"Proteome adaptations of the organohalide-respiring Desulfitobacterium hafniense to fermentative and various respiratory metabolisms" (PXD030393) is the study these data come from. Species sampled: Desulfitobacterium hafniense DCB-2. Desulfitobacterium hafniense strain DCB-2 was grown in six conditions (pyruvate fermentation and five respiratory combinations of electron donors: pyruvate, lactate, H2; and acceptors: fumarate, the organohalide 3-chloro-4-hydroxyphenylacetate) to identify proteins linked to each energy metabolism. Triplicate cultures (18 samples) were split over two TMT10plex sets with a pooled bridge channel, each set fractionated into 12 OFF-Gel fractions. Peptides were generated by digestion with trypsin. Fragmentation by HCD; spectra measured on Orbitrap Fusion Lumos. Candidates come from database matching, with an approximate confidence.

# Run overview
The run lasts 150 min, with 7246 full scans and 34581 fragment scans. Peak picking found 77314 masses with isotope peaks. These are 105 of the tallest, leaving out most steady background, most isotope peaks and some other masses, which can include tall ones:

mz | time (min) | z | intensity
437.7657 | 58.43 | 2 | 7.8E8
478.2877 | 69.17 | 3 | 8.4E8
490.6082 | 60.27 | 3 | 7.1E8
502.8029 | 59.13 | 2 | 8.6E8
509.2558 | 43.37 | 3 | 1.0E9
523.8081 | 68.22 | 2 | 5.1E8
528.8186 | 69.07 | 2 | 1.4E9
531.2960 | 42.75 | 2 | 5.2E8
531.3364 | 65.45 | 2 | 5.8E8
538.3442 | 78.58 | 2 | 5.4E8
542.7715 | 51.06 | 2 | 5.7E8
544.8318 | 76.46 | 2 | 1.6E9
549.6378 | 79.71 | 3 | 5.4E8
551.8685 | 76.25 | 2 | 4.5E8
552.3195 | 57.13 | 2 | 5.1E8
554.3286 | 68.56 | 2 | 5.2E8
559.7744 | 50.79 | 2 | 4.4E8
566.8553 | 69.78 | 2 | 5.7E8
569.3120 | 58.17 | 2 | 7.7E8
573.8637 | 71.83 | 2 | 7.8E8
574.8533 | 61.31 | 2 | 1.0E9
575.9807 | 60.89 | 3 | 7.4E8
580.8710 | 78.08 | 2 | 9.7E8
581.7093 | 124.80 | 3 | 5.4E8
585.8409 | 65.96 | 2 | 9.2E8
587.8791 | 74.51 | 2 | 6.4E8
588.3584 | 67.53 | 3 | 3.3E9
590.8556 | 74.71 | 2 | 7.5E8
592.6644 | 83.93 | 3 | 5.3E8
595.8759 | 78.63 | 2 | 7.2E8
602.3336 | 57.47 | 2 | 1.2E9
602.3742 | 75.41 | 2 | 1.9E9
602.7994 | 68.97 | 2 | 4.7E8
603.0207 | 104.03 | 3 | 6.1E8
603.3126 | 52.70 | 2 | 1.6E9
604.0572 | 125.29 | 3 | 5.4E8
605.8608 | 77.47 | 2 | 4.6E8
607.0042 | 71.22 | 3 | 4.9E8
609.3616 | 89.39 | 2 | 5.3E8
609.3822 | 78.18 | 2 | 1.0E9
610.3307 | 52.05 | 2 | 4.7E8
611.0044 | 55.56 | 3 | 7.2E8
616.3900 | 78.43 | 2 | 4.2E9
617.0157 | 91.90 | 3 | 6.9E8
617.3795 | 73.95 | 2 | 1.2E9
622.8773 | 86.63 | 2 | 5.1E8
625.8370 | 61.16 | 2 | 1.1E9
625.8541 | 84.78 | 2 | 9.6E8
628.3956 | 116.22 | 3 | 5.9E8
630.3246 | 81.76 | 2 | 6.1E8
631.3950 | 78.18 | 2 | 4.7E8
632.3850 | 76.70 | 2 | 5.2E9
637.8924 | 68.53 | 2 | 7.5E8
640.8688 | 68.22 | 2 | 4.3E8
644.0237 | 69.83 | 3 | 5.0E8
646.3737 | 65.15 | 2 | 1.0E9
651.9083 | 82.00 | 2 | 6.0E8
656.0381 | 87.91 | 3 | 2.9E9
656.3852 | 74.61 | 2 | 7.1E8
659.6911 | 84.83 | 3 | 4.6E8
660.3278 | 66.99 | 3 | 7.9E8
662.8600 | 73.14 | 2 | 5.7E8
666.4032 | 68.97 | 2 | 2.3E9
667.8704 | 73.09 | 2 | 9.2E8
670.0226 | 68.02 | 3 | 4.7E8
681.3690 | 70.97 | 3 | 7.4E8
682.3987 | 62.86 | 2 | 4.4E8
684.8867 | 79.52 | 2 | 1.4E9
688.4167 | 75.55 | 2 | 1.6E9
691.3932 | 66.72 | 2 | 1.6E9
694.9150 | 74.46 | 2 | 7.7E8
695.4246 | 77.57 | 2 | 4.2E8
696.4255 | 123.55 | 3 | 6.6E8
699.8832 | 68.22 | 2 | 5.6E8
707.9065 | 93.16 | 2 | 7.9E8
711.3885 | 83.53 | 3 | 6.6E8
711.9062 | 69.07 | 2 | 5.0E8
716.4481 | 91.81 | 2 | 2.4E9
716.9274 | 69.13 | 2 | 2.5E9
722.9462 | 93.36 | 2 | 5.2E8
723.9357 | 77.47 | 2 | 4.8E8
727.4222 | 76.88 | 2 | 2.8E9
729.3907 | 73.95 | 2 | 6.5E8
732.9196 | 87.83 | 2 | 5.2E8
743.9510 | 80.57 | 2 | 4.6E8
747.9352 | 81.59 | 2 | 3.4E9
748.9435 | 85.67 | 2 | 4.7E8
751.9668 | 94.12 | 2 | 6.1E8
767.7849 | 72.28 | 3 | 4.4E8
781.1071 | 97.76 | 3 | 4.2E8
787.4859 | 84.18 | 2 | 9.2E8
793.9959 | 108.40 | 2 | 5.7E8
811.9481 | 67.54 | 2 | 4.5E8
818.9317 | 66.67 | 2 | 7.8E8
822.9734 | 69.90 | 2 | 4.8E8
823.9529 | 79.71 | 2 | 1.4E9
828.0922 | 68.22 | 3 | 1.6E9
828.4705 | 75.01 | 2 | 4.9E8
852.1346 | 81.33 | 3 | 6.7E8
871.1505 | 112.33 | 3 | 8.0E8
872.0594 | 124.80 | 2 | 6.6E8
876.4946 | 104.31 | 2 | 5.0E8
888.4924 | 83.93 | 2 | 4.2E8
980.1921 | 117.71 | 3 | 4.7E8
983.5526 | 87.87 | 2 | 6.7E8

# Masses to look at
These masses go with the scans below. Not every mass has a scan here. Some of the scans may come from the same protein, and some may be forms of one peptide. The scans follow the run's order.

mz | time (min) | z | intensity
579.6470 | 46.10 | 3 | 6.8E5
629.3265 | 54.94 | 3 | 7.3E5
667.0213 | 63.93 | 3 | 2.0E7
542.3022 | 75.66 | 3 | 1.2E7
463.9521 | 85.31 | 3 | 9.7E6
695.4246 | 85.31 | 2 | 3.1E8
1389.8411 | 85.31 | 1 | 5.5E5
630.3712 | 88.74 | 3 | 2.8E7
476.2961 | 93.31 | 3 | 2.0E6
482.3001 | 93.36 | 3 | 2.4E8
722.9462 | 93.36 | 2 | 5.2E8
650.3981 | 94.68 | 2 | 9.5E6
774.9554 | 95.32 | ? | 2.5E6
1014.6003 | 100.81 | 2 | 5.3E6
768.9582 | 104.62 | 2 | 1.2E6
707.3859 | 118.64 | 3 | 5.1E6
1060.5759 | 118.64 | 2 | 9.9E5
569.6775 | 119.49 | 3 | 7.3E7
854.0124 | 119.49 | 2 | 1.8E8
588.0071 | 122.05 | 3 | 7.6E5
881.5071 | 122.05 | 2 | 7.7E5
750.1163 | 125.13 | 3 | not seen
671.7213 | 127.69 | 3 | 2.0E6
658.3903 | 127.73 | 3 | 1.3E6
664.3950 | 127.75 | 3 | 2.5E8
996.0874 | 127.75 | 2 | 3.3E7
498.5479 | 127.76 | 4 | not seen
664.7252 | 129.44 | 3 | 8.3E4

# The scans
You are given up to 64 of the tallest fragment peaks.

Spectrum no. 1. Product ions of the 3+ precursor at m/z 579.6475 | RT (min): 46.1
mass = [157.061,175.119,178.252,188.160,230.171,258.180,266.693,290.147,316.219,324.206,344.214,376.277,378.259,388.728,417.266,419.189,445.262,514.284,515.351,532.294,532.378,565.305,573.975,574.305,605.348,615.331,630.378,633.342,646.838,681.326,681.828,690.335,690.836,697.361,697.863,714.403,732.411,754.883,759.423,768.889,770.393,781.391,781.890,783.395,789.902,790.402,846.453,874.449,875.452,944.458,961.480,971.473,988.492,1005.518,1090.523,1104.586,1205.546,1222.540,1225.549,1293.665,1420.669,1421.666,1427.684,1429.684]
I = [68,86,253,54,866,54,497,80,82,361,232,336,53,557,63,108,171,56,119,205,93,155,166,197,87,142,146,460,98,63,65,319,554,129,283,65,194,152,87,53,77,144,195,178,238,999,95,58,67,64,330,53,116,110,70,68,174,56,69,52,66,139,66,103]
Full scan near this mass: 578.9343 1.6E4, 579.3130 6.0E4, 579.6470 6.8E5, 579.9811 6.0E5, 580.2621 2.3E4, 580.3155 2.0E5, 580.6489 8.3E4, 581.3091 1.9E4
Sequence: [TMT6plex]-NTSTVNDEDRK[TMT6plex] (confidence 99%)
Peak assignments: 230.171 [whole tag] | 258.180 [y2-NH3 2+] | 266.693 [y2 2+] | 316.219 [a1] | 324.206 [y3 2+] | 344.214 [b1] | 376.277 [y1] | 388.728 [y4 2+] | 417.266 [a2] | 445.262 [b2] | 514.284 [b3-H2O] | 515.351 [y2-NH3] | 532.294 [b3] | 532.378 [y2] | 573.975 [p-NH3 3+] | 574.305 [p-NH3 3+ 13C] | 605.348 [a4] | 615.331 [b4-H2O] | 630.378 [y3-NH3] | 633.342 [b4] | 646.838 [y9 2+] | 681.326 [b10 2+] | 681.828 [b10 2+ 13C] | 697.361 [y10 2+] | 714.403 [b5-H2O] | 732.411 [b5] | 759.423 [y4-NH3] | 846.453 [b6] | 874.449 [y5-NH3] | 944.458 [b7-NH3] | 961.480 [b7] | 988.492 [y6-NH3] | 1005.518 [y6] | 1090.523 [b8] | 1104.586 [y7] | 1205.546 [b9]

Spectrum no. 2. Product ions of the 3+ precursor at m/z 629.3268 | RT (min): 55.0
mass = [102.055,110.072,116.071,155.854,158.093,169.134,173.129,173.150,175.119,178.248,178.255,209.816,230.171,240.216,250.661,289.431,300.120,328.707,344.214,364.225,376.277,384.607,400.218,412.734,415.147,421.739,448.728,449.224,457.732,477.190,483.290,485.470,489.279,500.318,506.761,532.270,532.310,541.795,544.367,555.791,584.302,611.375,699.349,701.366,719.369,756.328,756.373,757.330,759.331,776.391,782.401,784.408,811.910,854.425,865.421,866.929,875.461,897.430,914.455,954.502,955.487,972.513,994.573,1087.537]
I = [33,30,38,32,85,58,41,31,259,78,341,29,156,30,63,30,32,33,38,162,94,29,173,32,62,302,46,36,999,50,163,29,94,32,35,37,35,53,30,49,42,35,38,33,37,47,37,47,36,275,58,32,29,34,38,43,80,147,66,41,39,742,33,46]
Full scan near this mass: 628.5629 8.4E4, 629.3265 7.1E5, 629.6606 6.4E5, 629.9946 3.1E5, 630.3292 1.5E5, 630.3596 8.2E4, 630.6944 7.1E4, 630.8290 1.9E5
Sequence: [TMT6plex]-NRPSDDPVGTENSLR (confidence 99%)
Peak assignments: 102.055 [imm(E)] | 158.093 [y1-NH3] | 175.119 [y1] | 230.171 [whole tag] | 250.661 [b2 2+] | 300.120 [int PSD] | 344.214 [b1] | 400.218 [b5 2+] | 415.147 [int PSDD] | 448.728 [b6-H2O 2+] | 457.732 [b6 2+] | 483.290 [b2-NH3] | 489.279 [y4] | 500.318 [b2] | 555.791 [b8 2+] | 584.302 [b9 2+] | 699.349 [b11 2+] | 719.369 [y6] | 756.373 [b12 2+] | 776.391 [y7] | 782.401 [b5-NH3] | 875.461 [y8] | 897.430 [b6-NH3] | 914.455 [b6] | 954.502 [y9-H2O] | 955.487 [y9-NH3] | 972.513 [y9] | 1087.537 [y10]

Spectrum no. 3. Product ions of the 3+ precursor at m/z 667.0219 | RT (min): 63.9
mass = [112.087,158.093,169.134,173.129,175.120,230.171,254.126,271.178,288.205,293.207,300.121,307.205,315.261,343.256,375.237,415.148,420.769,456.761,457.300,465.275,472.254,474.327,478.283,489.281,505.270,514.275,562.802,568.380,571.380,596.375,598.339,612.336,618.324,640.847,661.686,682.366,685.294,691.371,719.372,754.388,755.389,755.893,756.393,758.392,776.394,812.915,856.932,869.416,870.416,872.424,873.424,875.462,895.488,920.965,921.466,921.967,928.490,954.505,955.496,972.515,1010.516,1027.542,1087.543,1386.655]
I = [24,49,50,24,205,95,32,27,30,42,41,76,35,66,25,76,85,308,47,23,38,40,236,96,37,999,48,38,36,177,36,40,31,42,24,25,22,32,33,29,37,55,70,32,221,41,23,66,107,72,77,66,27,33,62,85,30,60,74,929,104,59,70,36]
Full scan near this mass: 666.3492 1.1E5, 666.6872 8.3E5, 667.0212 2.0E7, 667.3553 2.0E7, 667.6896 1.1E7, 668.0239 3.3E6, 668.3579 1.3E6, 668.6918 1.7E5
Against scan 2, this peptide measures about 113.09 Da heavier. Shared peaks include that scan's y1, y4, y6, y7, y8, y9 and y10. Moved by the same mass, divided by the ion's charge: that scan's b1 to 457.300 (b2 here), b2 2+ to 307.205 (b3 2+ here), b5 2+ to 456.761 (b6 2+ here), b6 to 1027.542 (b7 here), b6 2+ to 514.275 (b7 2+ here).
Sequence: [TMT6plex]-INRPSDDPVGTENSLR (confidence 99%)
Peak assignments: 112.087 [imm(R-NH3)] | 158.093 [y1-NH3] | 175.120 [y1] | 230.171 [whole tag] | 271.178 [y2-NH3] | 288.205 [y2] | 300.121 [int PSD] | 307.205 [b3 2+] | 315.261 [a1] | 343.256 [b1] | 375.237 [y3] | 415.148 [int PSDD] | 456.761 [b6 2+] | 457.300 [b2] | 472.254 [y4-NH3] | 489.281 [y4] | 505.270 [b7-H2O 2+] | 514.275 [b7 2+] | 562.802 [b8 2+] | 596.375 [b3-NH3] | 612.336 [b9 2+] | 618.324 [y5] | 640.847 [b10 2+] | 682.366 [b11-H2O 2+] | 691.371 [b11 2+] | 719.372 [y6] | 755.893 [b12 2+] | 756.393 [b12 2+ 13C] | 776.394 [y7] | 812.915 [b13 2+] | 875.462 [y8] | 895.488 [b6-NH3] | 954.505 [y9-H2O] | 955.496 [y9-NH3] | 972.515 [y9] | 1010.516 [b7-NH3] | 1027.542 [b7] | 1087.543 [y10] | 1386.655 [y13]

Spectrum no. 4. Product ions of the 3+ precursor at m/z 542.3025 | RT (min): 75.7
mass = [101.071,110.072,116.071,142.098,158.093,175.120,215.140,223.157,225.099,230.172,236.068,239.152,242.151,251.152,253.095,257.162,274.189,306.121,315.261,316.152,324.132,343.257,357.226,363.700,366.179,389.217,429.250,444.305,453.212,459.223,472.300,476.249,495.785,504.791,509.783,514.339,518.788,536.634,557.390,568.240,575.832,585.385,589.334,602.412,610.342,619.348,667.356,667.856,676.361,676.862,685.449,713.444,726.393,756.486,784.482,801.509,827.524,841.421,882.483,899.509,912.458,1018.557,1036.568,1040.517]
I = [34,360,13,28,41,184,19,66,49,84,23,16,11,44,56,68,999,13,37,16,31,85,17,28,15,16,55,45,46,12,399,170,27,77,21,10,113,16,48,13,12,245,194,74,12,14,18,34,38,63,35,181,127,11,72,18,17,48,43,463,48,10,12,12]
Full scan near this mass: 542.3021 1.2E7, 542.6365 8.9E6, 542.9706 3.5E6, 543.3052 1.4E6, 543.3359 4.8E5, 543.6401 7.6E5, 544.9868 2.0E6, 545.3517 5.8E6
Sequence: [TMT6plex]-LELQADHISDVR (confidence 99%)
Peak assignments: 101.071 [imm(Q)] | 110.072 [imm(H)] | 158.093 [y1-NH3] | 175.120 [y1] | 223.157 [int HI-CO] | 225.099 [int DH-CO] | 230.172 [whole tag] | 242.151 [int LQ] | 251.152 [int HI] | 253.095 [int DH] | 257.162 [y2-NH3] | 274.189 [y2] | 315.261 [a1] | 316.152 [int ISD] | 324.132 [int ADH] | 343.257 [b1] | 363.700 [y6 2+] | 366.179 [int DHI] | 389.217 [y3] | 444.305 [a2] | 453.212 [int DHIS] | 459.223 [y4-NH3] | 472.300 [b2] | 476.249 [y4] | 509.783 [b7-H2O 2+] | 518.788 [b7 2+] | 557.390 [a3] | 585.385 [b3] | 589.334 [y5] | 667.356 [b10-H2O 2+] | 676.361 [b10 2+] | 685.449 [a4] | 713.444 [b4] | 726.393 [y6] | 756.486 [a5] | 784.482 [b5] | 841.421 [y7] | 882.483 [b6-NH3] | 899.509 [b6] | 912.458 [y8] | 1018.557 [b7-H2O] | 1036.568 [b7] | 1040.517 [y9]

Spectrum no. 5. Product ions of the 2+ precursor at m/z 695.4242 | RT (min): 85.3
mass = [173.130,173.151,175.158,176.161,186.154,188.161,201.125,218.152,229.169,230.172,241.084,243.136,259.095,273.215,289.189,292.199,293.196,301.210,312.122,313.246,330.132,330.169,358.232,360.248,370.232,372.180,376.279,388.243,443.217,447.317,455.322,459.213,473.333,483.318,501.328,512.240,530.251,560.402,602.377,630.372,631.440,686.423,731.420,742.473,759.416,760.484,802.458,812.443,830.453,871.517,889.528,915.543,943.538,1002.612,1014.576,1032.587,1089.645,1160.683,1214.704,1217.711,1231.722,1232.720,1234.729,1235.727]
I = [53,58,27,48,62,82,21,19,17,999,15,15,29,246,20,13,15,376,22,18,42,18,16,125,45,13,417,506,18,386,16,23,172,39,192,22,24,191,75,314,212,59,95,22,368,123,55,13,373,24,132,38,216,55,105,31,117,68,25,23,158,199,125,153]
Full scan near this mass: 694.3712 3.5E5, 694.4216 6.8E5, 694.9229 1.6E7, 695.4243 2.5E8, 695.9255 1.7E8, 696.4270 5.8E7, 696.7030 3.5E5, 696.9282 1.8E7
Sequence: [TMT6plex]-ASIEEALAK[TMT6plex] (confidence 99%)
Peak assignments: 173.130 [int SI-CO] | 201.125 [int SI] | 230.172 [whole tag] | 241.084 [int EE-H2O] | 243.136 [int IE] | 259.095 [int EE] | 273.215 [a1] | 301.210 [b1] | 312.122 [int EEA-H2O] | 330.132 [int EEA] | 330.169 [int SIE] | 360.248 [a2] | 370.232 [b2-H2O] | 372.180 [int IEE] | 376.279 [y1] | 388.243 [b2] | 443.217 [int IEEA] | 447.317 [y2] | 459.213 [int SIEE] | 473.333 [a3] | 483.318 [b3-H2O] | 501.328 [b3] | 560.402 [y3] | 602.377 [a4] | 630.372 [b4] | 631.440 [y4] | 686.423 [p-H2O 2+] | 731.420 [a5] | 742.473 [y5-H2O] | 759.416 [b5] | 760.484 [y5] | 802.458 [a6] | 812.443 [b6-H2O] | 830.453 [b6] | 871.517 [y6-H2O] | 889.528 [y6] | 915.543 [a7] | 943.538 [b7] | 1002.612 [y7] | 1014.576 [b8] | 1089.645 [y8]

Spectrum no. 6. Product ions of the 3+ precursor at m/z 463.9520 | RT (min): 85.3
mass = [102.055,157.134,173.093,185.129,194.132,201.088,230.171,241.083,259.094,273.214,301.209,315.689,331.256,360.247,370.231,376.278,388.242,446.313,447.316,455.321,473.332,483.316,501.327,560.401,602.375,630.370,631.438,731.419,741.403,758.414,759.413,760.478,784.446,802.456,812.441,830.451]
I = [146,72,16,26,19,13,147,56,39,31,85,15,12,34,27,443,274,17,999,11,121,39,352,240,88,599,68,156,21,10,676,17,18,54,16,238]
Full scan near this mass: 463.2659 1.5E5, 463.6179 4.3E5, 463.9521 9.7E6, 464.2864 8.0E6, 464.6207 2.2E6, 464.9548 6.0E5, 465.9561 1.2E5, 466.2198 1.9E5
Same neutral mass as scan 5, at another charge and at about the same time. Recurring here: scan 5's b4, b5, b6, y1, y2, y3, y4 and y5.
Sequence: [TMT6plex]-ASIEEALAK[TMT6plex] (confidence 99%)
Peak assignments: 102.055 [imm(E)] | 157.134 [int AL-CO] | 173.093 [int EA-CO] | 185.129 [int AL] | 201.088 [int EA] | 230.171 [whole tag] | 241.083 [int EE-H2O] | 259.094 [int EE] | 273.214 [a1] | 301.209 [b1] | 360.247 [a2] | 370.231 [b2-H2O] | 376.278 [y1] | 388.242 [b2] | 447.316 [y2] | 473.332 [a3] | 483.316 [b3-H2O] | 501.327 [b3] | 560.401 [y3] | 602.375 [a4] | 630.370 [b4] | 631.438 [y4] | 731.419 [a5] | 741.403 [b5-H2O] | 759.413 [b5] | 760.478 [y5] | 802.456 [a6] | 812.441 [b6-H2O] | 830.451 [b6]

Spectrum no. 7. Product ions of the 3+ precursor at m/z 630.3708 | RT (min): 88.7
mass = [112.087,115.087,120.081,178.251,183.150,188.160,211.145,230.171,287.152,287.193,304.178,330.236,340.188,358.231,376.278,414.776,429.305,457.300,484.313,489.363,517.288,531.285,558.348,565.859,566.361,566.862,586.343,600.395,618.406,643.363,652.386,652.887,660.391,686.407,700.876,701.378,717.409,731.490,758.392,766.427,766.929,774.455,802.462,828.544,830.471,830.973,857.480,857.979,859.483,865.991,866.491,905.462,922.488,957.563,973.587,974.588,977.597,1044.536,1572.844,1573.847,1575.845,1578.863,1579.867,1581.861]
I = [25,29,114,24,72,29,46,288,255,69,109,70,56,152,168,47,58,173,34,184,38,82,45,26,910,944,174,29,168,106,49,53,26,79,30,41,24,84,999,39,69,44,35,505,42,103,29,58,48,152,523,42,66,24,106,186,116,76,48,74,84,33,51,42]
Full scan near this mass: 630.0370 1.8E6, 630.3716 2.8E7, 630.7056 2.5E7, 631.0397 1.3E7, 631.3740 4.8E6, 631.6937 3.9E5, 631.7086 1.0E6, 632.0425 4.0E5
Sequence: [TMT6plex]-GAVEGDFRPLELK[TMT6plex] (confidence 99%)
Peak assignments: 112.087 [imm(R-NH3)] | 120.081 [imm(F)] | 183.150 [int PL-CO] | 211.145 [int PL] | 230.171 [whole tag] | 287.193 [b1] | 304.178 [int FR] | 330.236 [a2] | 340.188 [int PLE] | 358.231 [b2] | 376.278 [y1] | 414.776 [y5 2+] | 429.305 [a3] | 457.300 [b3] | 484.313 [y6-NH3 2+] | 489.363 [y2] | 531.285 [b8 2+] | 558.348 [a4] | 566.361 [y7 2+] | 566.862 [y7 2+ 13C] | 586.343 [b4] | 600.395 [y3-H2O] | 618.406 [y3] | 643.363 [b5] | 652.386 [y9 2+] | 652.887 [y9 2+ 13C] | 700.876 [b11 2+] | 701.378 [b11 2+ 13C] | 731.490 [y4] | 758.392 [b6] | 828.544 [y5] | 905.462 [b7] | 1044.536 [b8-NH3]

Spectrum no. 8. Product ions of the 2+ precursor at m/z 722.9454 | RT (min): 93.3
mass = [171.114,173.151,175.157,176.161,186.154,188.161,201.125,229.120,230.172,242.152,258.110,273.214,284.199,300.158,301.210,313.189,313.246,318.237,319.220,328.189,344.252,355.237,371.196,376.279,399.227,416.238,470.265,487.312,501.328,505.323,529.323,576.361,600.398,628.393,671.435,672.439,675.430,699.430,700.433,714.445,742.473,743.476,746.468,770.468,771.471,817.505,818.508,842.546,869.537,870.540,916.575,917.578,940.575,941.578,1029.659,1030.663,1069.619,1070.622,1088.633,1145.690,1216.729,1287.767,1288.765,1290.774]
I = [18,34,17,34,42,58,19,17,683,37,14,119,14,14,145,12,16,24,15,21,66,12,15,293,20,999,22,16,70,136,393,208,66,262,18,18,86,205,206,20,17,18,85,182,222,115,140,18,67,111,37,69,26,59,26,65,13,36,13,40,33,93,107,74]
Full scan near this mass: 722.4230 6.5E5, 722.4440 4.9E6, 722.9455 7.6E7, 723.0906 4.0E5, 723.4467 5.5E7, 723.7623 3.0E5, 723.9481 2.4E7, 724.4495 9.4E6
Sequence: [TMT6plex]-ADLVAAVAEK[TMT6plex] (confidence 99%)
Peak assignments: 171.114 [int VA] | 201.125 [int DL-CO] | 229.120 [int DL] | 230.172 [whole tag] | 242.152 [int VAA] | 273.214 [a1] | 284.199 [int LVA] | 300.158 [int VAE] | 301.210 [b1] | 313.189 [int AAVA] | 328.189 [int DLV] | 355.237 [int LVAA] | 371.196 [int AVAE] | 376.279 [y1] | 399.227 [int DLVA] | 416.238 [b2] | 487.312 [y2-H2O] | 501.328 [a3] | 505.323 [y2] | 529.323 [b3] | 576.361 [y3] | 600.398 [a4] | 628.393 [b4] | 671.435 [a5] | 675.430 [y4] | 699.430 [b5] | 742.473 [a6] | 746.468 [y5] | 770.468 [b6] | 817.505 [y6] | 869.537 [b7] | 916.575 [y7] | 940.575 [b8] | 1029.659 [y8] | 1069.619 [b9]

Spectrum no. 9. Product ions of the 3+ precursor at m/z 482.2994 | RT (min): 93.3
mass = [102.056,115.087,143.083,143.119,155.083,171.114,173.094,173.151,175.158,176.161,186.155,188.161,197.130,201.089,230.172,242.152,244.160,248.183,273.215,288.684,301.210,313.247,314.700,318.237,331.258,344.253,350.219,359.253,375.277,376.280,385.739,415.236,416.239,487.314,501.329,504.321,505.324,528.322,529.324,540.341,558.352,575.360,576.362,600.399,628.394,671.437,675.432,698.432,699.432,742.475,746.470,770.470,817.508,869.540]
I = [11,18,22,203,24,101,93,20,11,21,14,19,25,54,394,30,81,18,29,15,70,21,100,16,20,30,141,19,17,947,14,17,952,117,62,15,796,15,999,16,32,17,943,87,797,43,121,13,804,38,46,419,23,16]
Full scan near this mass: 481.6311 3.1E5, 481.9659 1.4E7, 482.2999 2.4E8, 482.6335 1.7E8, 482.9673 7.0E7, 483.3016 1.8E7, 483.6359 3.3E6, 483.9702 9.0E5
Same neutral mass as scan 8, in a different charge state and at about the same time. Recurring here: scan 8's b6, b7, y1, y2, y3, y4, y5 and y6.
Sequence: [TMT6plex]-ADLVAAVAEK[TMT6plex] (confidence 99%)
Peak assignments: 102.056 [imm(E)] | 115.087 [int AA-CO] | 143.083 [int AA] | 143.119 [int VA-CO] | 171.114 [int VA] | 173.094 [int AE-CO] | 201.089 [int AE] | 230.172 [whole tag] | 242.152 [int VAA] | 244.160 [y2-H2O 2+] | 273.215 [a1] | 288.684 [y3 2+] | 301.210 [b1] | 359.253 [y1-NH3] | 376.280 [y1] | 416.239 [b2] | 487.314 [y2-H2O] | 501.329 [a3] | 505.324 [y2] | 529.324 [b3] | 558.352 [y3-H2O] | 576.362 [y3] | 600.399 [a4] | 628.394 [b4] | 671.437 [a5] | 675.432 [y4] | 699.432 [b5] | 742.475 [a6] | 746.470 [y5] | 770.470 [b6] | 817.508 [y6] | 869.540 [b7]

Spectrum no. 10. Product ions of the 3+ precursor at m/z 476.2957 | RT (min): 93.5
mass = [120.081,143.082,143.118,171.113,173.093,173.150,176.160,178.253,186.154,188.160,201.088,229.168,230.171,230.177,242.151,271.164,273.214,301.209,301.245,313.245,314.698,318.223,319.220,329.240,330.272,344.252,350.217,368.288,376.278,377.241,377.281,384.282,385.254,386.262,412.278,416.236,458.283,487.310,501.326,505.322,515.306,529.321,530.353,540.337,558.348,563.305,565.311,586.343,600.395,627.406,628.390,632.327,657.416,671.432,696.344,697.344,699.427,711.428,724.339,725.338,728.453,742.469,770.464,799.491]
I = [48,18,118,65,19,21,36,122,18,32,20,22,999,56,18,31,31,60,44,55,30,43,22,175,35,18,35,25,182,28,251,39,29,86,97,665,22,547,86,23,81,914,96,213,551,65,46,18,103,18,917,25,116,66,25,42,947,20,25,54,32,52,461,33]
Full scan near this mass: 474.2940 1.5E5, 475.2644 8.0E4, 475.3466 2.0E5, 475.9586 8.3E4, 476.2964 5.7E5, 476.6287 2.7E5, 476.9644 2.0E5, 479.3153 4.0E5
Compared with scan 8, the neutral mass is about 18.01 Da lighter. The peaks in common include scan 8's b1, b2, b3, b4, b5, b6 and y1. Shifted by that mass: that scan's y2 to 487.310, y3 to 558.348, y4 to 657.416, y5 to 728.453, y6 to 799.491.
Sequence: [TMT6plex]-ADLVAAVAE[Dehydrated]K[TMT6plex] (confidence 90%)
Peak assignments: 143.082 [int AA] | 143.118 [int VA-CO] | 171.113 [int VA] | 230.171 [whole tag] | 242.151 [int VAA] | 271.164 [y3-NH3 2+] | 273.214 [a1] | 301.209 [b1] | 376.278 [y1] | 416.236 [b2] | 487.310 [y2] | 501.326 [a3] | 529.321 [b3] | 540.337 [y3-H2O] | 558.348 [y3] | 600.395 [a4] | 628.390 [b4] | 657.416 [y4] | 671.432 [a5] | 699.427 [b5] | 711.428 [y5-NH3] | 728.453 [y5] | 742.469 [a6] | 770.464 [b6] | 799.491 [y6]

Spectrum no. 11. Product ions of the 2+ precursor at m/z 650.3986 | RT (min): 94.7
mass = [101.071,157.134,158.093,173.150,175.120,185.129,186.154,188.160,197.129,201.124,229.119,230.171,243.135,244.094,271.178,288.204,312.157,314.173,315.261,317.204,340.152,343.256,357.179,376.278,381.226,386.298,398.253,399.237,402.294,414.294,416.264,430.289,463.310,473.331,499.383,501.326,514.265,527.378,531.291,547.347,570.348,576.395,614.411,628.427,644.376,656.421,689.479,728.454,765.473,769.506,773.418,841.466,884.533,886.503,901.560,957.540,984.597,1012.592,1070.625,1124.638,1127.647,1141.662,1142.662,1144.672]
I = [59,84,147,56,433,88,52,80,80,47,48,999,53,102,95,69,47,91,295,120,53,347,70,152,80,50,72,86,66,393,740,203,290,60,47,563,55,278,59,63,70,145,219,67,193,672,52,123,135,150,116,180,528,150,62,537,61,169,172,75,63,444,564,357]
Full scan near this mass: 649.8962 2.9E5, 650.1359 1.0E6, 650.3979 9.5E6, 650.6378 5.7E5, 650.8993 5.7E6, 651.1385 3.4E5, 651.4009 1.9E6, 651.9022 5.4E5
Sequence: [TMT6plex]-IAIEIDQIR (confidence 99%)
Peak assignments: 101.071 [imm(Q)] | 157.134 [int AI-CO] | 158.093 [y1-NH3] | 175.120 [y1] | 185.129 [int AI] | 201.124 [int ID-CO] | 229.119 [int ID] | 230.171 [whole tag] | 243.135 [int IE] | 244.094 [int DQ] | 271.178 [y2-NH3] | 288.204 [y2] | 314.173 [int AIE] | 315.261 [a1] | 343.256 [b1] | 357.179 [int IDQ] | 386.298 [a2] | 398.253 [y3-H2O] | 399.237 [y3-NH3] | 414.294 [b2] | 416.264 [y3] | 499.383 [a3] | 514.265 [y4-NH3] | 527.378 [b3] | 531.291 [y4] | 628.427 [a4] | 644.376 [y5] | 656.421 [b4] | 769.506 [b5] | 773.418 [y6] | 884.533 [b6] | 886.503 [y7] | 957.540 [y8] | 984.597 [a7] | 1012.592 [b7]

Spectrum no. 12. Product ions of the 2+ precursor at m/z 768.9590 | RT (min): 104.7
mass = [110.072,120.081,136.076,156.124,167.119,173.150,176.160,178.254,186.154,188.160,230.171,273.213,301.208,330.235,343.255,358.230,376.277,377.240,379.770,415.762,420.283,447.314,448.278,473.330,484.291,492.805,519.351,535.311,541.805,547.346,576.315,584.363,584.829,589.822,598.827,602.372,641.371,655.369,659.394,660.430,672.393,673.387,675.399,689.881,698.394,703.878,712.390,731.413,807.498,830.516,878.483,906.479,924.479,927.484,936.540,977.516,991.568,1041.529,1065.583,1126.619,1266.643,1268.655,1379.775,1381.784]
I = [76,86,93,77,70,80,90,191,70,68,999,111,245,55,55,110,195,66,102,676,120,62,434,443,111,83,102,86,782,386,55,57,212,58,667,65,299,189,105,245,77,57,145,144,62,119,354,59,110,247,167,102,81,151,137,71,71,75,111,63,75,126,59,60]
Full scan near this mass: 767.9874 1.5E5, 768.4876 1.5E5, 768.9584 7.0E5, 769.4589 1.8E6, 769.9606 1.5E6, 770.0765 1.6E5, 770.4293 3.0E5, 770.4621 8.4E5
Relative to scan 6, this peptide measures about 147.07 Da heavier. The peaks in common include that scan's y1 and y2. Moved by the same mass: that scan's b1 to 448.278 (b2 here), b2 to 535.311 (b3 here), b5 to 906.479 (b6 here), b6 to 977.516 (b7 here).
Sequence: [TMT6plex]-FASIEEALAK[TMT6plex] (confidence 85%)
Peak assignments: 120.081 [imm(F)] | 230.171 [whole tag] | 376.277 [y1] | 377.240 [b1] | 420.283 [a2] | 447.314 [y2] | 448.278 [b2] | 492.805 [y7-H2O 2+] | 535.311 [b3] | 878.483 [a6] | 906.479 [b6] | 977.516 [b7]

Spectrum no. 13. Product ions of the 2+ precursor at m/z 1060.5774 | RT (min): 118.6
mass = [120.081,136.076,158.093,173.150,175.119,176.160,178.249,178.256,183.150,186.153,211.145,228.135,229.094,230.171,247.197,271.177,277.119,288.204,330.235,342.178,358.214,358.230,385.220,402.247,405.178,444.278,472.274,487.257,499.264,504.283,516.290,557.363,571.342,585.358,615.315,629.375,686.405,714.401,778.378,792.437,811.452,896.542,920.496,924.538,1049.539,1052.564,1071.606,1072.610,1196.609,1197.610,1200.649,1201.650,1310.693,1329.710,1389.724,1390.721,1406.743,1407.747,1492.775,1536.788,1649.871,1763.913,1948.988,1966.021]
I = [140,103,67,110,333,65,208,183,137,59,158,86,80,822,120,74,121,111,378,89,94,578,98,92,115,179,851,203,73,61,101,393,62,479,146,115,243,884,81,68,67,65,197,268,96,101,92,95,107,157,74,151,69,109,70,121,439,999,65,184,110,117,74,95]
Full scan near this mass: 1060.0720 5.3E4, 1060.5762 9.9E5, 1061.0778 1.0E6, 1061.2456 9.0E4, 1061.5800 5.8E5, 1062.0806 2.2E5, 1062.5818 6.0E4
Sequence: [TMT6plex]-QNLEPLFEQYINNLR (confidence 99%)
Peak assignments: 120.081 [imm(F)] | 136.076 [imm(Y)] | 158.093 [y1-NH3] | 175.119 [y1] | 183.150 [int PL-CO] | 211.145 [int PL] | 228.135 [int NL] | 229.094 [int NN] | 230.171 [whole tag] | 271.177 [y2-NH3] | 277.119 [int FE] | 288.204 [y2] | 330.235 [a1] | 342.178 [int INN] | 358.214 [int PLF] | 358.230 [b1] | 385.220 [y3-NH3] | 402.247 [y3] | 405.178 [int FEQ] | 444.278 [a2] | 472.274 [b2] | 487.257 [int EPLF] | 499.264 [y4-NH3] | 516.290 [y4] | 557.363 [a3] | 585.358 [b3] | 615.315 [int PLFEQ] | 629.375 [y5] | 686.405 [a4] | 714.401 [b4] | 778.378 [int PLFEQY] | 792.437 [y6] | 811.452 [b5] | 896.542 [a6] | 920.496 [y7] | 924.538 [b6] | 1049.539 [y8] | 1071.606 [b7] | 1072.610 [b7 13C] | 1196.609 [y9] | 1197.610 [y9 13C] | 1200.649 [b8] | 1310.693 [b9-H2O] | 1389.724 [y11-NH3] | 1406.743 [y11]

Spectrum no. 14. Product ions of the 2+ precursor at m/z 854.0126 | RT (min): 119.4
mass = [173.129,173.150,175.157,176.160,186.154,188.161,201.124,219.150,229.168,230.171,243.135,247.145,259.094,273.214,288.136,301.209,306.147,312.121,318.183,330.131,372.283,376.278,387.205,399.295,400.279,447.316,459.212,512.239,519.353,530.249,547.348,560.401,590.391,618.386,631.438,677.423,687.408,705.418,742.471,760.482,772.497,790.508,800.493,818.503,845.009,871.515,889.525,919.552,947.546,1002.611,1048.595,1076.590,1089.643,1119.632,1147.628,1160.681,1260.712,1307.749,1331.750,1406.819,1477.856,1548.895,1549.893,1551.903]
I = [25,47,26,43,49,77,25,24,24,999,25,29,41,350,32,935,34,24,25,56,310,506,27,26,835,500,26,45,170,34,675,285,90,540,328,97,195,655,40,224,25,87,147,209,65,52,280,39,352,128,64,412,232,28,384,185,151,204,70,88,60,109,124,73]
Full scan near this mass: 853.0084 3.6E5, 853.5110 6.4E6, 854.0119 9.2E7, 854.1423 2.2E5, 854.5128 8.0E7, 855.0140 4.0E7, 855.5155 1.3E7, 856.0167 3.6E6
Relative to scan 12, this peptide measures about 170.11 Da heavier. Recurring here: that scan's y1 and y2. Shifted by that mass: scan 12's b1 to 547.348 (b3 here), b2 to 618.386 (b4 here), b3 to 705.418 (b5 here), b6 to 1076.590 (b8 here), b7 to 1147.628 (b9 here).
Sequence: [TMT6plex]-AVFASIEEALAK[TMT6plex] (confidence 99%)
Peak assignments: 173.129 [int SI-CO] | 201.124 [int SI] | 219.150 [int VF-CO] | 230.171 [whole tag] | 243.135 [int IE] | 247.145 [int VF] | 259.094 [int EE] | 273.214 [a1] | 288.136 [int FAS-H2O] | 301.209 [b1] | 306.147 [int FAS] | 312.121 [int EEA-H2O] | 318.183 [int VFA] | 330.131 [int EEA] | 372.283 [a2] | 376.278 [y1] | 400.279 [b2] | 447.316 [y2] | 459.212 [int SIEE] | 519.353 [a3] | 547.348 [b3] | 560.401 [y3] | 590.391 [a4] | 618.386 [b4] | 631.438 [y4] | 677.423 [a5] | 687.408 [b5-H2O] | 705.418 [b5] | 742.471 [y5-H2O] | 760.482 [y5] | 790.508 [a6] | 800.493 [b6-H2O] | 818.503 [b6] | 845.009 [p-H2O 2+] | 871.515 [y6-H2O] | 889.525 [y6] | 919.552 [a7] | 947.546 [b7] | 1002.611 [y7] | 1048.595 [a8] | 1076.590 [b8] | 1089.643 [y8] | 1119.632 [a9] | 1147.628 [b9] | 1160.681 [y9] | 1260.712 [b10] | 1307.749 [y10] | 1331.750 [b11] | 1406.819 [y11]

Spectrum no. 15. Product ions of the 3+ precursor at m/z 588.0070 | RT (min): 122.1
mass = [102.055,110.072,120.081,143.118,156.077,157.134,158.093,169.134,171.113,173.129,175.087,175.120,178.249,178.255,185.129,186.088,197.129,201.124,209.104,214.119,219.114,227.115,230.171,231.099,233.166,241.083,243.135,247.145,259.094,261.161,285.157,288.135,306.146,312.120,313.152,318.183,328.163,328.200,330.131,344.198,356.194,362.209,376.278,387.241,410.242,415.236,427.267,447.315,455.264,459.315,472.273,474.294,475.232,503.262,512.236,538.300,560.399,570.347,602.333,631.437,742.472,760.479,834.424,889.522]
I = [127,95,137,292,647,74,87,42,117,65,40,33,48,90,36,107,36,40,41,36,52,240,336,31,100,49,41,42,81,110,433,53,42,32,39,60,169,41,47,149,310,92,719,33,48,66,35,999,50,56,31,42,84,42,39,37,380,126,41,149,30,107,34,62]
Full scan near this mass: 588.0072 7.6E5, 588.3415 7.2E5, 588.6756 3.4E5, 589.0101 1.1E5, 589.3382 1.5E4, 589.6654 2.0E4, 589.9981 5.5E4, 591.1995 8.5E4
Against scan 14, the neutral mass is about 54.99 Da heavier. Shared peaks include that scan's y1, y2, y3, y4, y5 and y6. Moved by the same mass: that scan's b1 to 356.194 (b4 here), b2 to 455.264 (b5 here), b3 to 602.333 (b6 here).
Sequence: AVNAVFASIEEALAK[TMT6plex] (confidence 99%)
Peak assignments: 102.055 [imm(E)] | 120.081 [imm(F)] | 143.118 [a2] | 157.134 [int AL-CO] | 158.093 [int NA-CO] | 171.113 [b2] | 173.129 [int SI-CO] | 185.129 [int AL] | 186.088 [int NA] | 201.124 [int SI] | 214.119 [int VN] | 219.114 [int FA] | 230.171 [whole tag] | 231.099 [int EE-CO] | 241.083 [int EE-H2O] | 243.135 [int IE] | 247.145 [int VF] | 259.094 [int EE] | 285.157 [b3] | 288.135 [int FAS-H2O] | 306.146 [int FAS] | 312.120 [int EEA-H2O] | 318.183 [int AVF] | 328.200 [a4] | 330.131 [int EEA] | 356.194 [b4] | 376.278 [y1] | 427.267 [a5] | 447.315 [y2] | 455.264 [b5] | 560.399 [y3] | 602.333 [b6] | 631.437 [y4] | 742.472 [y5-H2O] | 760.479 [y5] | 889.522 [y6]

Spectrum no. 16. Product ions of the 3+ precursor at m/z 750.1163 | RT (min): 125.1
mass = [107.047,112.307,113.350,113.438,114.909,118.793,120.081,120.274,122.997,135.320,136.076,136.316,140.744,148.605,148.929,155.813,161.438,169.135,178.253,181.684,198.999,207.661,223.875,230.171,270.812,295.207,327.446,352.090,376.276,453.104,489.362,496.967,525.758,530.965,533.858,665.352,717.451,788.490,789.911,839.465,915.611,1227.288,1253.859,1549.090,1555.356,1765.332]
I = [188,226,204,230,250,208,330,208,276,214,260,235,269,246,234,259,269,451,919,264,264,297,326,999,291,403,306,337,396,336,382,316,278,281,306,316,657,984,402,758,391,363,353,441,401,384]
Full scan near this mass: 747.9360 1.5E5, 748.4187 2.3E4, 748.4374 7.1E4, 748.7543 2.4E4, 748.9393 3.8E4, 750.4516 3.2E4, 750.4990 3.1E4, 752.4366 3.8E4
Sequence: unassigned

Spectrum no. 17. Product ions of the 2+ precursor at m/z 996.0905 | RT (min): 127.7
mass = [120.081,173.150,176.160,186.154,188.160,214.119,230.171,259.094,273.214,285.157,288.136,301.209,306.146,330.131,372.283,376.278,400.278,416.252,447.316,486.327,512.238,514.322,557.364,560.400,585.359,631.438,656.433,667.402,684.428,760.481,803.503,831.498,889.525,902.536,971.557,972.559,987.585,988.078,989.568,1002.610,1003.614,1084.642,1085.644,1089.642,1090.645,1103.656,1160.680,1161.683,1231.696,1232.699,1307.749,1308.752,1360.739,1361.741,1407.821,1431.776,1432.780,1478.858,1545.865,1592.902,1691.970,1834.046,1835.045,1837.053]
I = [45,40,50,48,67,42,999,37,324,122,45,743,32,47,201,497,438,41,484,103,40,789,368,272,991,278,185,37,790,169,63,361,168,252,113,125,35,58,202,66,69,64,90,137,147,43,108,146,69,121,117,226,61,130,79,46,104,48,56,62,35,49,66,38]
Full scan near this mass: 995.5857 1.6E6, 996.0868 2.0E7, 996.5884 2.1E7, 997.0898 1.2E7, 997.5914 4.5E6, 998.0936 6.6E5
Against scan 15, the neutral mass is about 229.17 Da heavier. Shared peaks include scan 15's y1, y2, y3, y4, y5 and y6. Shifted by that mass: that scan's b2 to 400.278, b3 to 514.322, b4 to 585.359, b5 to 684.428, b6 to 831.498.
Sequence: [TMT6plex]-AVNAVFASIEEALAK[TMT6plex] (confidence 99%)
Peak assignments: 120.081 [imm(F)] | 214.119 [int VN] | 230.171 [whole tag] | 259.094 [int EE] | 273.214 [a1] | 285.157 [int VNA] | 288.136 [int FAS-H2O] | 301.209 [b1] | 306.146 [int FAS] | 330.131 [int EEA] | 372.283 [a2] | 376.278 [y1] | 400.278 [b2] | 447.316 [y2] | 486.327 [a3] | 514.322 [b3] | 557.364 [a4] | 560.400 [y3] | 585.359 [b4] | 631.438 [y4] | 656.433 [a5] | 667.402 [b5-NH3] | 684.428 [b5] | 760.481 [y5] | 803.503 [a6] | 831.498 [b6] | 889.525 [y6] | 902.536 [b7] | 971.557 [b8-H2O] | 972.559 [b8-H2O 13C] | 987.585 [p-NH3 2+] | 988.078 [p-NH3 2+ 13C] | 989.568 [b8] | 1002.610 [y7] | 1003.614 [y7 13C] | 1084.642 [b9-H2O] | 1089.642 [y8] | 1090.645 [y8 13C] | 1160.680 [y9] | 1161.683 [y9 13C] | 1231.696 [b10] | 1307.749 [y10] | 1360.739 [b11] | 1431.776 [b12]

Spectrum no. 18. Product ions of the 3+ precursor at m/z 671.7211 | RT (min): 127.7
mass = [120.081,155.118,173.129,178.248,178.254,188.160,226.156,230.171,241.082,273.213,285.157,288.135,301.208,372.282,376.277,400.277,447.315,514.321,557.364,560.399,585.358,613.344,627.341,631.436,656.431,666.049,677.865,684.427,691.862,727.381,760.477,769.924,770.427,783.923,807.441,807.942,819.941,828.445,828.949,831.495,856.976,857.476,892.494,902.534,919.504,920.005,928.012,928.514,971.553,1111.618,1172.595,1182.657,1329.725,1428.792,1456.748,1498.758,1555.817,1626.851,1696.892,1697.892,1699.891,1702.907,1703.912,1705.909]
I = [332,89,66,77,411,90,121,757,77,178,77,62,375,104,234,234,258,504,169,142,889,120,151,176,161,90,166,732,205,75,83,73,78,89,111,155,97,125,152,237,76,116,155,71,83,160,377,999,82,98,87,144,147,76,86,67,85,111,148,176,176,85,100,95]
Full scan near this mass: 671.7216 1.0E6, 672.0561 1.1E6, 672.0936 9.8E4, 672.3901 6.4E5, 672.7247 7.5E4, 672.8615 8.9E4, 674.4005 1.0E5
Relative to scan 17, this peptide measures about 21.98 Da heavier. Recurring here: that scan's b5, b6, b7, y1, y2, y3, y4 and y5. Moved by the same mass: that scan's y8 to 1111.618, y9 to 1182.657, y10 to 1329.725.
Sequence: [TMT6plex]-AVNAVFASIEEALAK[TMT6plex] + a sodium ion in place of a proton (+21.982 Da) (site open) (confidence 90%)
Peak assignments: 120.081 [imm(F)] | 230.171 [whole tag] | 273.213 [a1] | 285.157 [int VNA] | 301.208 [b1] | 372.282 [a2] | 376.277 [y1] | 400.277 [b2] | 447.315 [y2] | 514.321 [b3] | 557.364 [a4] | 560.399 [y3] | 585.358 [b4] | 631.436 [y4] | 656.431 [a5] | 666.049 [p-NH3 3+] | 684.427 [b5] | 760.477 [y5] | 807.441 [y13 2+] | 807.942 [y13 2+ 13C] | 831.495 [b6] | 856.976 [y14 2+] | 857.476 [y14 2+ 13C] | 902.534 [b7] | 971.553 [b8-H2O] | 1111.618 [y8] | 1182.657 [y9] | 1329.725 [y10] | 1428.792 [y11]

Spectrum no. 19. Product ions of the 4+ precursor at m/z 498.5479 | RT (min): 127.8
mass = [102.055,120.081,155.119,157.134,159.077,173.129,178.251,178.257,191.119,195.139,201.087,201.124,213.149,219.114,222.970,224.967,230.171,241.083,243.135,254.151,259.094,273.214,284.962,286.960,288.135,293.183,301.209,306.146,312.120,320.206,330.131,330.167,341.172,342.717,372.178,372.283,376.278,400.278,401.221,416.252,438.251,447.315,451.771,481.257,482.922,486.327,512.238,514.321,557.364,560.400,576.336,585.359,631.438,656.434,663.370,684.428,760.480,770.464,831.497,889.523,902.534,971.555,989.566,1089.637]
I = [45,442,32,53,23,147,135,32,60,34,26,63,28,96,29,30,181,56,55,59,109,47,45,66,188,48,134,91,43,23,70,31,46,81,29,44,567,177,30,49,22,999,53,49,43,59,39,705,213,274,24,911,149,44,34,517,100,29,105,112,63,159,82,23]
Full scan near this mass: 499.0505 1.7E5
Same neutral mass as scan 17, in a different charge state and at about the same time. Recurring here: that scan's b8, y1, y2, y3, y4, y5, y6 and y8.
Sequence: [TMT6plex]-AVNAVFASIEEALAK[TMT6plex] (confidence 99%)
Peak assignments: 102.055 [imm(E)] | 120.081 [imm(F)] | 159.077 [int AS] | 173.129 [int SI-CO] | 191.119 [int FA-CO] | 201.087 [int EA] | 201.124 [int SI] | 219.114 [int FA] | 230.171 [whole tag] | 241.083 [int EE-H2O] | 243.135 [int IE] | 259.094 [int EE] | 273.214 [a1] | 288.135 [int FAS-H2O] | 301.209 [b1] | 306.146 [int FAS] | 312.120 [int EEA-H2O] | 330.131 [int EEA] | 330.167 [int SIE] | 372.178 [int IEE] | 372.283 [a2] | 376.278 [y1] | 400.278 [b2] | 447.315 [y2] | 486.327 [a3] | 514.321 [b3] | 557.364 [a4] | 560.400 [y3] | 585.359 [b4] | 631.438 [y4] | 656.434 [a5] | 684.428 [b5] | 760.480 [y5] | 831.497 [b6] | 889.523 [y6] | 902.534 [b7] | 971.555 [b8-H2O] | 989.566 [b8] | 1089.637 [y8]

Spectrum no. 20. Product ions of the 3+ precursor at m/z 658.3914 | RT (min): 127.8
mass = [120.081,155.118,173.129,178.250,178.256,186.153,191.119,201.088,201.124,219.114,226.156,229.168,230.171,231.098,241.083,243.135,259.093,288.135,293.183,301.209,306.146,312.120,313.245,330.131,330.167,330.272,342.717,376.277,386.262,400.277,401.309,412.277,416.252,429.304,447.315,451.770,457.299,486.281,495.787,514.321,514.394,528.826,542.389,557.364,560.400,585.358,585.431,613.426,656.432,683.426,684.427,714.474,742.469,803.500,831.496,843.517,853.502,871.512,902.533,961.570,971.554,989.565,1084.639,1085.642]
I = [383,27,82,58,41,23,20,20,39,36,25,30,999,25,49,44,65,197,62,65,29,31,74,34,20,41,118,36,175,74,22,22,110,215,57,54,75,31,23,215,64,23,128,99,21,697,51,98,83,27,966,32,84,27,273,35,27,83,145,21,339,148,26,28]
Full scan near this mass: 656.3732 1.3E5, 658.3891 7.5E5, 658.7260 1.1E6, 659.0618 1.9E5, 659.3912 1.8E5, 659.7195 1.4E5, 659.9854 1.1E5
Sequence: unassigned

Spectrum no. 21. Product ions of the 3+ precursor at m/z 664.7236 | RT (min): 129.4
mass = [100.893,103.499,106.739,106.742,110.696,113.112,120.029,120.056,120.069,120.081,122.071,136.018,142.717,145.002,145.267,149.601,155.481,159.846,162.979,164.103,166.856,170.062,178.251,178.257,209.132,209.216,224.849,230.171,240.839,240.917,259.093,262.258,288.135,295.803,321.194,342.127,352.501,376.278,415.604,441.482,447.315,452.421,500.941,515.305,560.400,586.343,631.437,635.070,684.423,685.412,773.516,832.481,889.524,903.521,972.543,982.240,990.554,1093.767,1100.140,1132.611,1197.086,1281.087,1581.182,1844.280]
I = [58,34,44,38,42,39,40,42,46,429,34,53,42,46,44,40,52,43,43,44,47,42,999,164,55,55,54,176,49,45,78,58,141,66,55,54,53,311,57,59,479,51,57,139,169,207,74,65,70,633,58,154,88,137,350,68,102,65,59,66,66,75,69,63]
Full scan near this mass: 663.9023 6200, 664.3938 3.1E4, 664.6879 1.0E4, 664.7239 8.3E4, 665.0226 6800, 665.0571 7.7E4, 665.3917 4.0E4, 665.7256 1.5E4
Against scan 17, the neutral mass is about 0.98 Da heavier. Recurring here: that scan's y1, y2, y3, y4 and y6. Moved by the same mass: scan 17's b3 to 515.305, b4 to 586.343, b5 to 685.412, b6 to 832.481, b7 to 903.521.
Sequence: [TMT6plex]-AVN[Deamidated]AVFASIEEALAK[TMT6plex] (confidence 95%)
Peak assignments: 120.081 [imm(F)] | 230.171 [whole tag] | 259.093 [int EE] | 376.278 [y1] | 447.315 [y2] | 515.305 [b3] | 560.400 [y3] | 586.343 [b4] | 631.437 [y4] | 685.412 [b5] | 832.481 [b6] | 889.524 [y6] | 903.521 [b7] | 972.543 [b8-H2O] | 990.554 [b8]

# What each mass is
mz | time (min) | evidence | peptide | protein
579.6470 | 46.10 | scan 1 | [TMT6plex]-NTSTVNDEDRK[TMT6plex] | Flagellar hook-associated protein 3 (B8FTV9)
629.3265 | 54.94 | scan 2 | [TMT6plex]-NRPSDDPVGTENSLR | Flagellar hook-associated protein 3 (B8FTV9)
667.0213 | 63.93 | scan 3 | [TMT6plex]-INRPSDDPVGTENSLR | Flagellar hook-associated protein 3 (B8FTV9)
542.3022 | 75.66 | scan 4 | [TMT6plex]-LELQADHISDVR | Flagellar hook-associated protein 3 (B8FTV9)
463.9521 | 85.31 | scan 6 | [TMT6plex]-ASIEEALAK[TMT6plex] | Histone family protein DNA-binding protein (B8FZC1)
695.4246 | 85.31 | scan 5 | [TMT6plex]-ASIEEALAK[TMT6plex] | Histone family protein DNA-binding protein (B8FZC1)
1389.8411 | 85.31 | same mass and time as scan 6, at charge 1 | [TMT6plex]-ASIEEALAK[TMT6plex] | Histone family protein DNA-binding protein (B8FZC1)
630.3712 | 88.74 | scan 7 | [TMT6plex]-GAVEGDFRPLELK[TMT6plex] | pfkA
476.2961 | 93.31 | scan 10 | [TMT6plex]-ADLVAAVAE[Dehydrated]K[TMT6plex] | Histone family protein DNA-binding protein (B8FZC1)
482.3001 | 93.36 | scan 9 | [TMT6plex]-ADLVAAVAEK[TMT6plex] | Histone family protein DNA-binding protein (B8FZC1)
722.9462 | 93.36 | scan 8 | [TMT6plex]-ADLVAAVAEK[TMT6plex] | Histone family protein DNA-binding protein (B8FZC1)
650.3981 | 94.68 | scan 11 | [TMT6plex]-IAIEIDQIR | Flagellar hook-associated protein 3 (B8FTV9)
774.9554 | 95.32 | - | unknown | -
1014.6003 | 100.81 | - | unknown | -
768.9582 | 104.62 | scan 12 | [TMT6plex]-FASIEEALAK[TMT6plex] | Histone family protein DNA-binding protein (B8FZC1)
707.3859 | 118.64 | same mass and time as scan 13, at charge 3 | [TMT6plex]-QNLEPLFEQYINNLR | KRT5 of Homo sapiens (or a close relative), a contaminant
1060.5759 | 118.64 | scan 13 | [TMT6plex]-QNLEPLFEQYINNLR | KRT5 of Homo sapiens (or a close relative), a contaminant
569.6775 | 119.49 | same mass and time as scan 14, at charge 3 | [TMT6plex]-AVFASIEEALAK[TMT6plex] | Histone family protein DNA-binding protein (B8FZC1)
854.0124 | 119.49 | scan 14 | [TMT6plex]-AVFASIEEALAK[TMT6plex] | Histone family protein DNA-binding protein (B8FZC1)
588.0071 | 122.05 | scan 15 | AVNAVFASIEEALAK[TMT6plex] | Histone family protein DNA-binding protein (B8FZC1)
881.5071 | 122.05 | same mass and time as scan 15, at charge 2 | AVNAVFASIEEALAK[TMT6plex] | Histone family protein DNA-binding protein (B8FZC1)
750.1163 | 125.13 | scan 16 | unknown | -
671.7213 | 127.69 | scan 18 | [TMT6plex]-AVNAVFASIEEALAK[TMT6plex] and a sodium ion in place of a proton (+21.982 Da), position not fixed by the fragments | Histone family protein DNA-binding protein (B8FZC1)
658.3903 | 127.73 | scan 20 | unknown | -
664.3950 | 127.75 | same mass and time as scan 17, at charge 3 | [TMT6plex]-AVNAVFASIEEALAK[TMT6plex] | Histone family protein DNA-binding protein (B8FZC1)
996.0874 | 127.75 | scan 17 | [TMT6plex]-AVNAVFASIEEALAK[TMT6plex] | Histone family protein DNA-binding protein (B8FZC1)
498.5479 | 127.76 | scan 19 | [TMT6plex]-AVNAVFASIEEALAK[TMT6plex] | Histone family protein DNA-binding protein (B8FZC1)
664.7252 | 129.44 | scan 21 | [TMT6plex]-AVN[Deamidated]AVFASIEEALAK[TMT6plex] | Histone family protein DNA-binding protein (B8FZC1)

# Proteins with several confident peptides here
- Scans 1, 2, 3, 4 and 11: 5 peptides of Flagellar hook-associated protein 3 (Dhaf_4194, B8FTV9). These scans cover residues 36-51, 99-109, 111-119 and 246-257 of its 327 residues.
- Scans 5, 6, 8, 9, 10, 12, 14, 15, 17, 18, 19 and 21: 5 peptides of Histone family protein DNA-binding protein (Dhaf_0135, B8FZC1). These scans cover residues 4-13 and 24-38 of its 91 residues.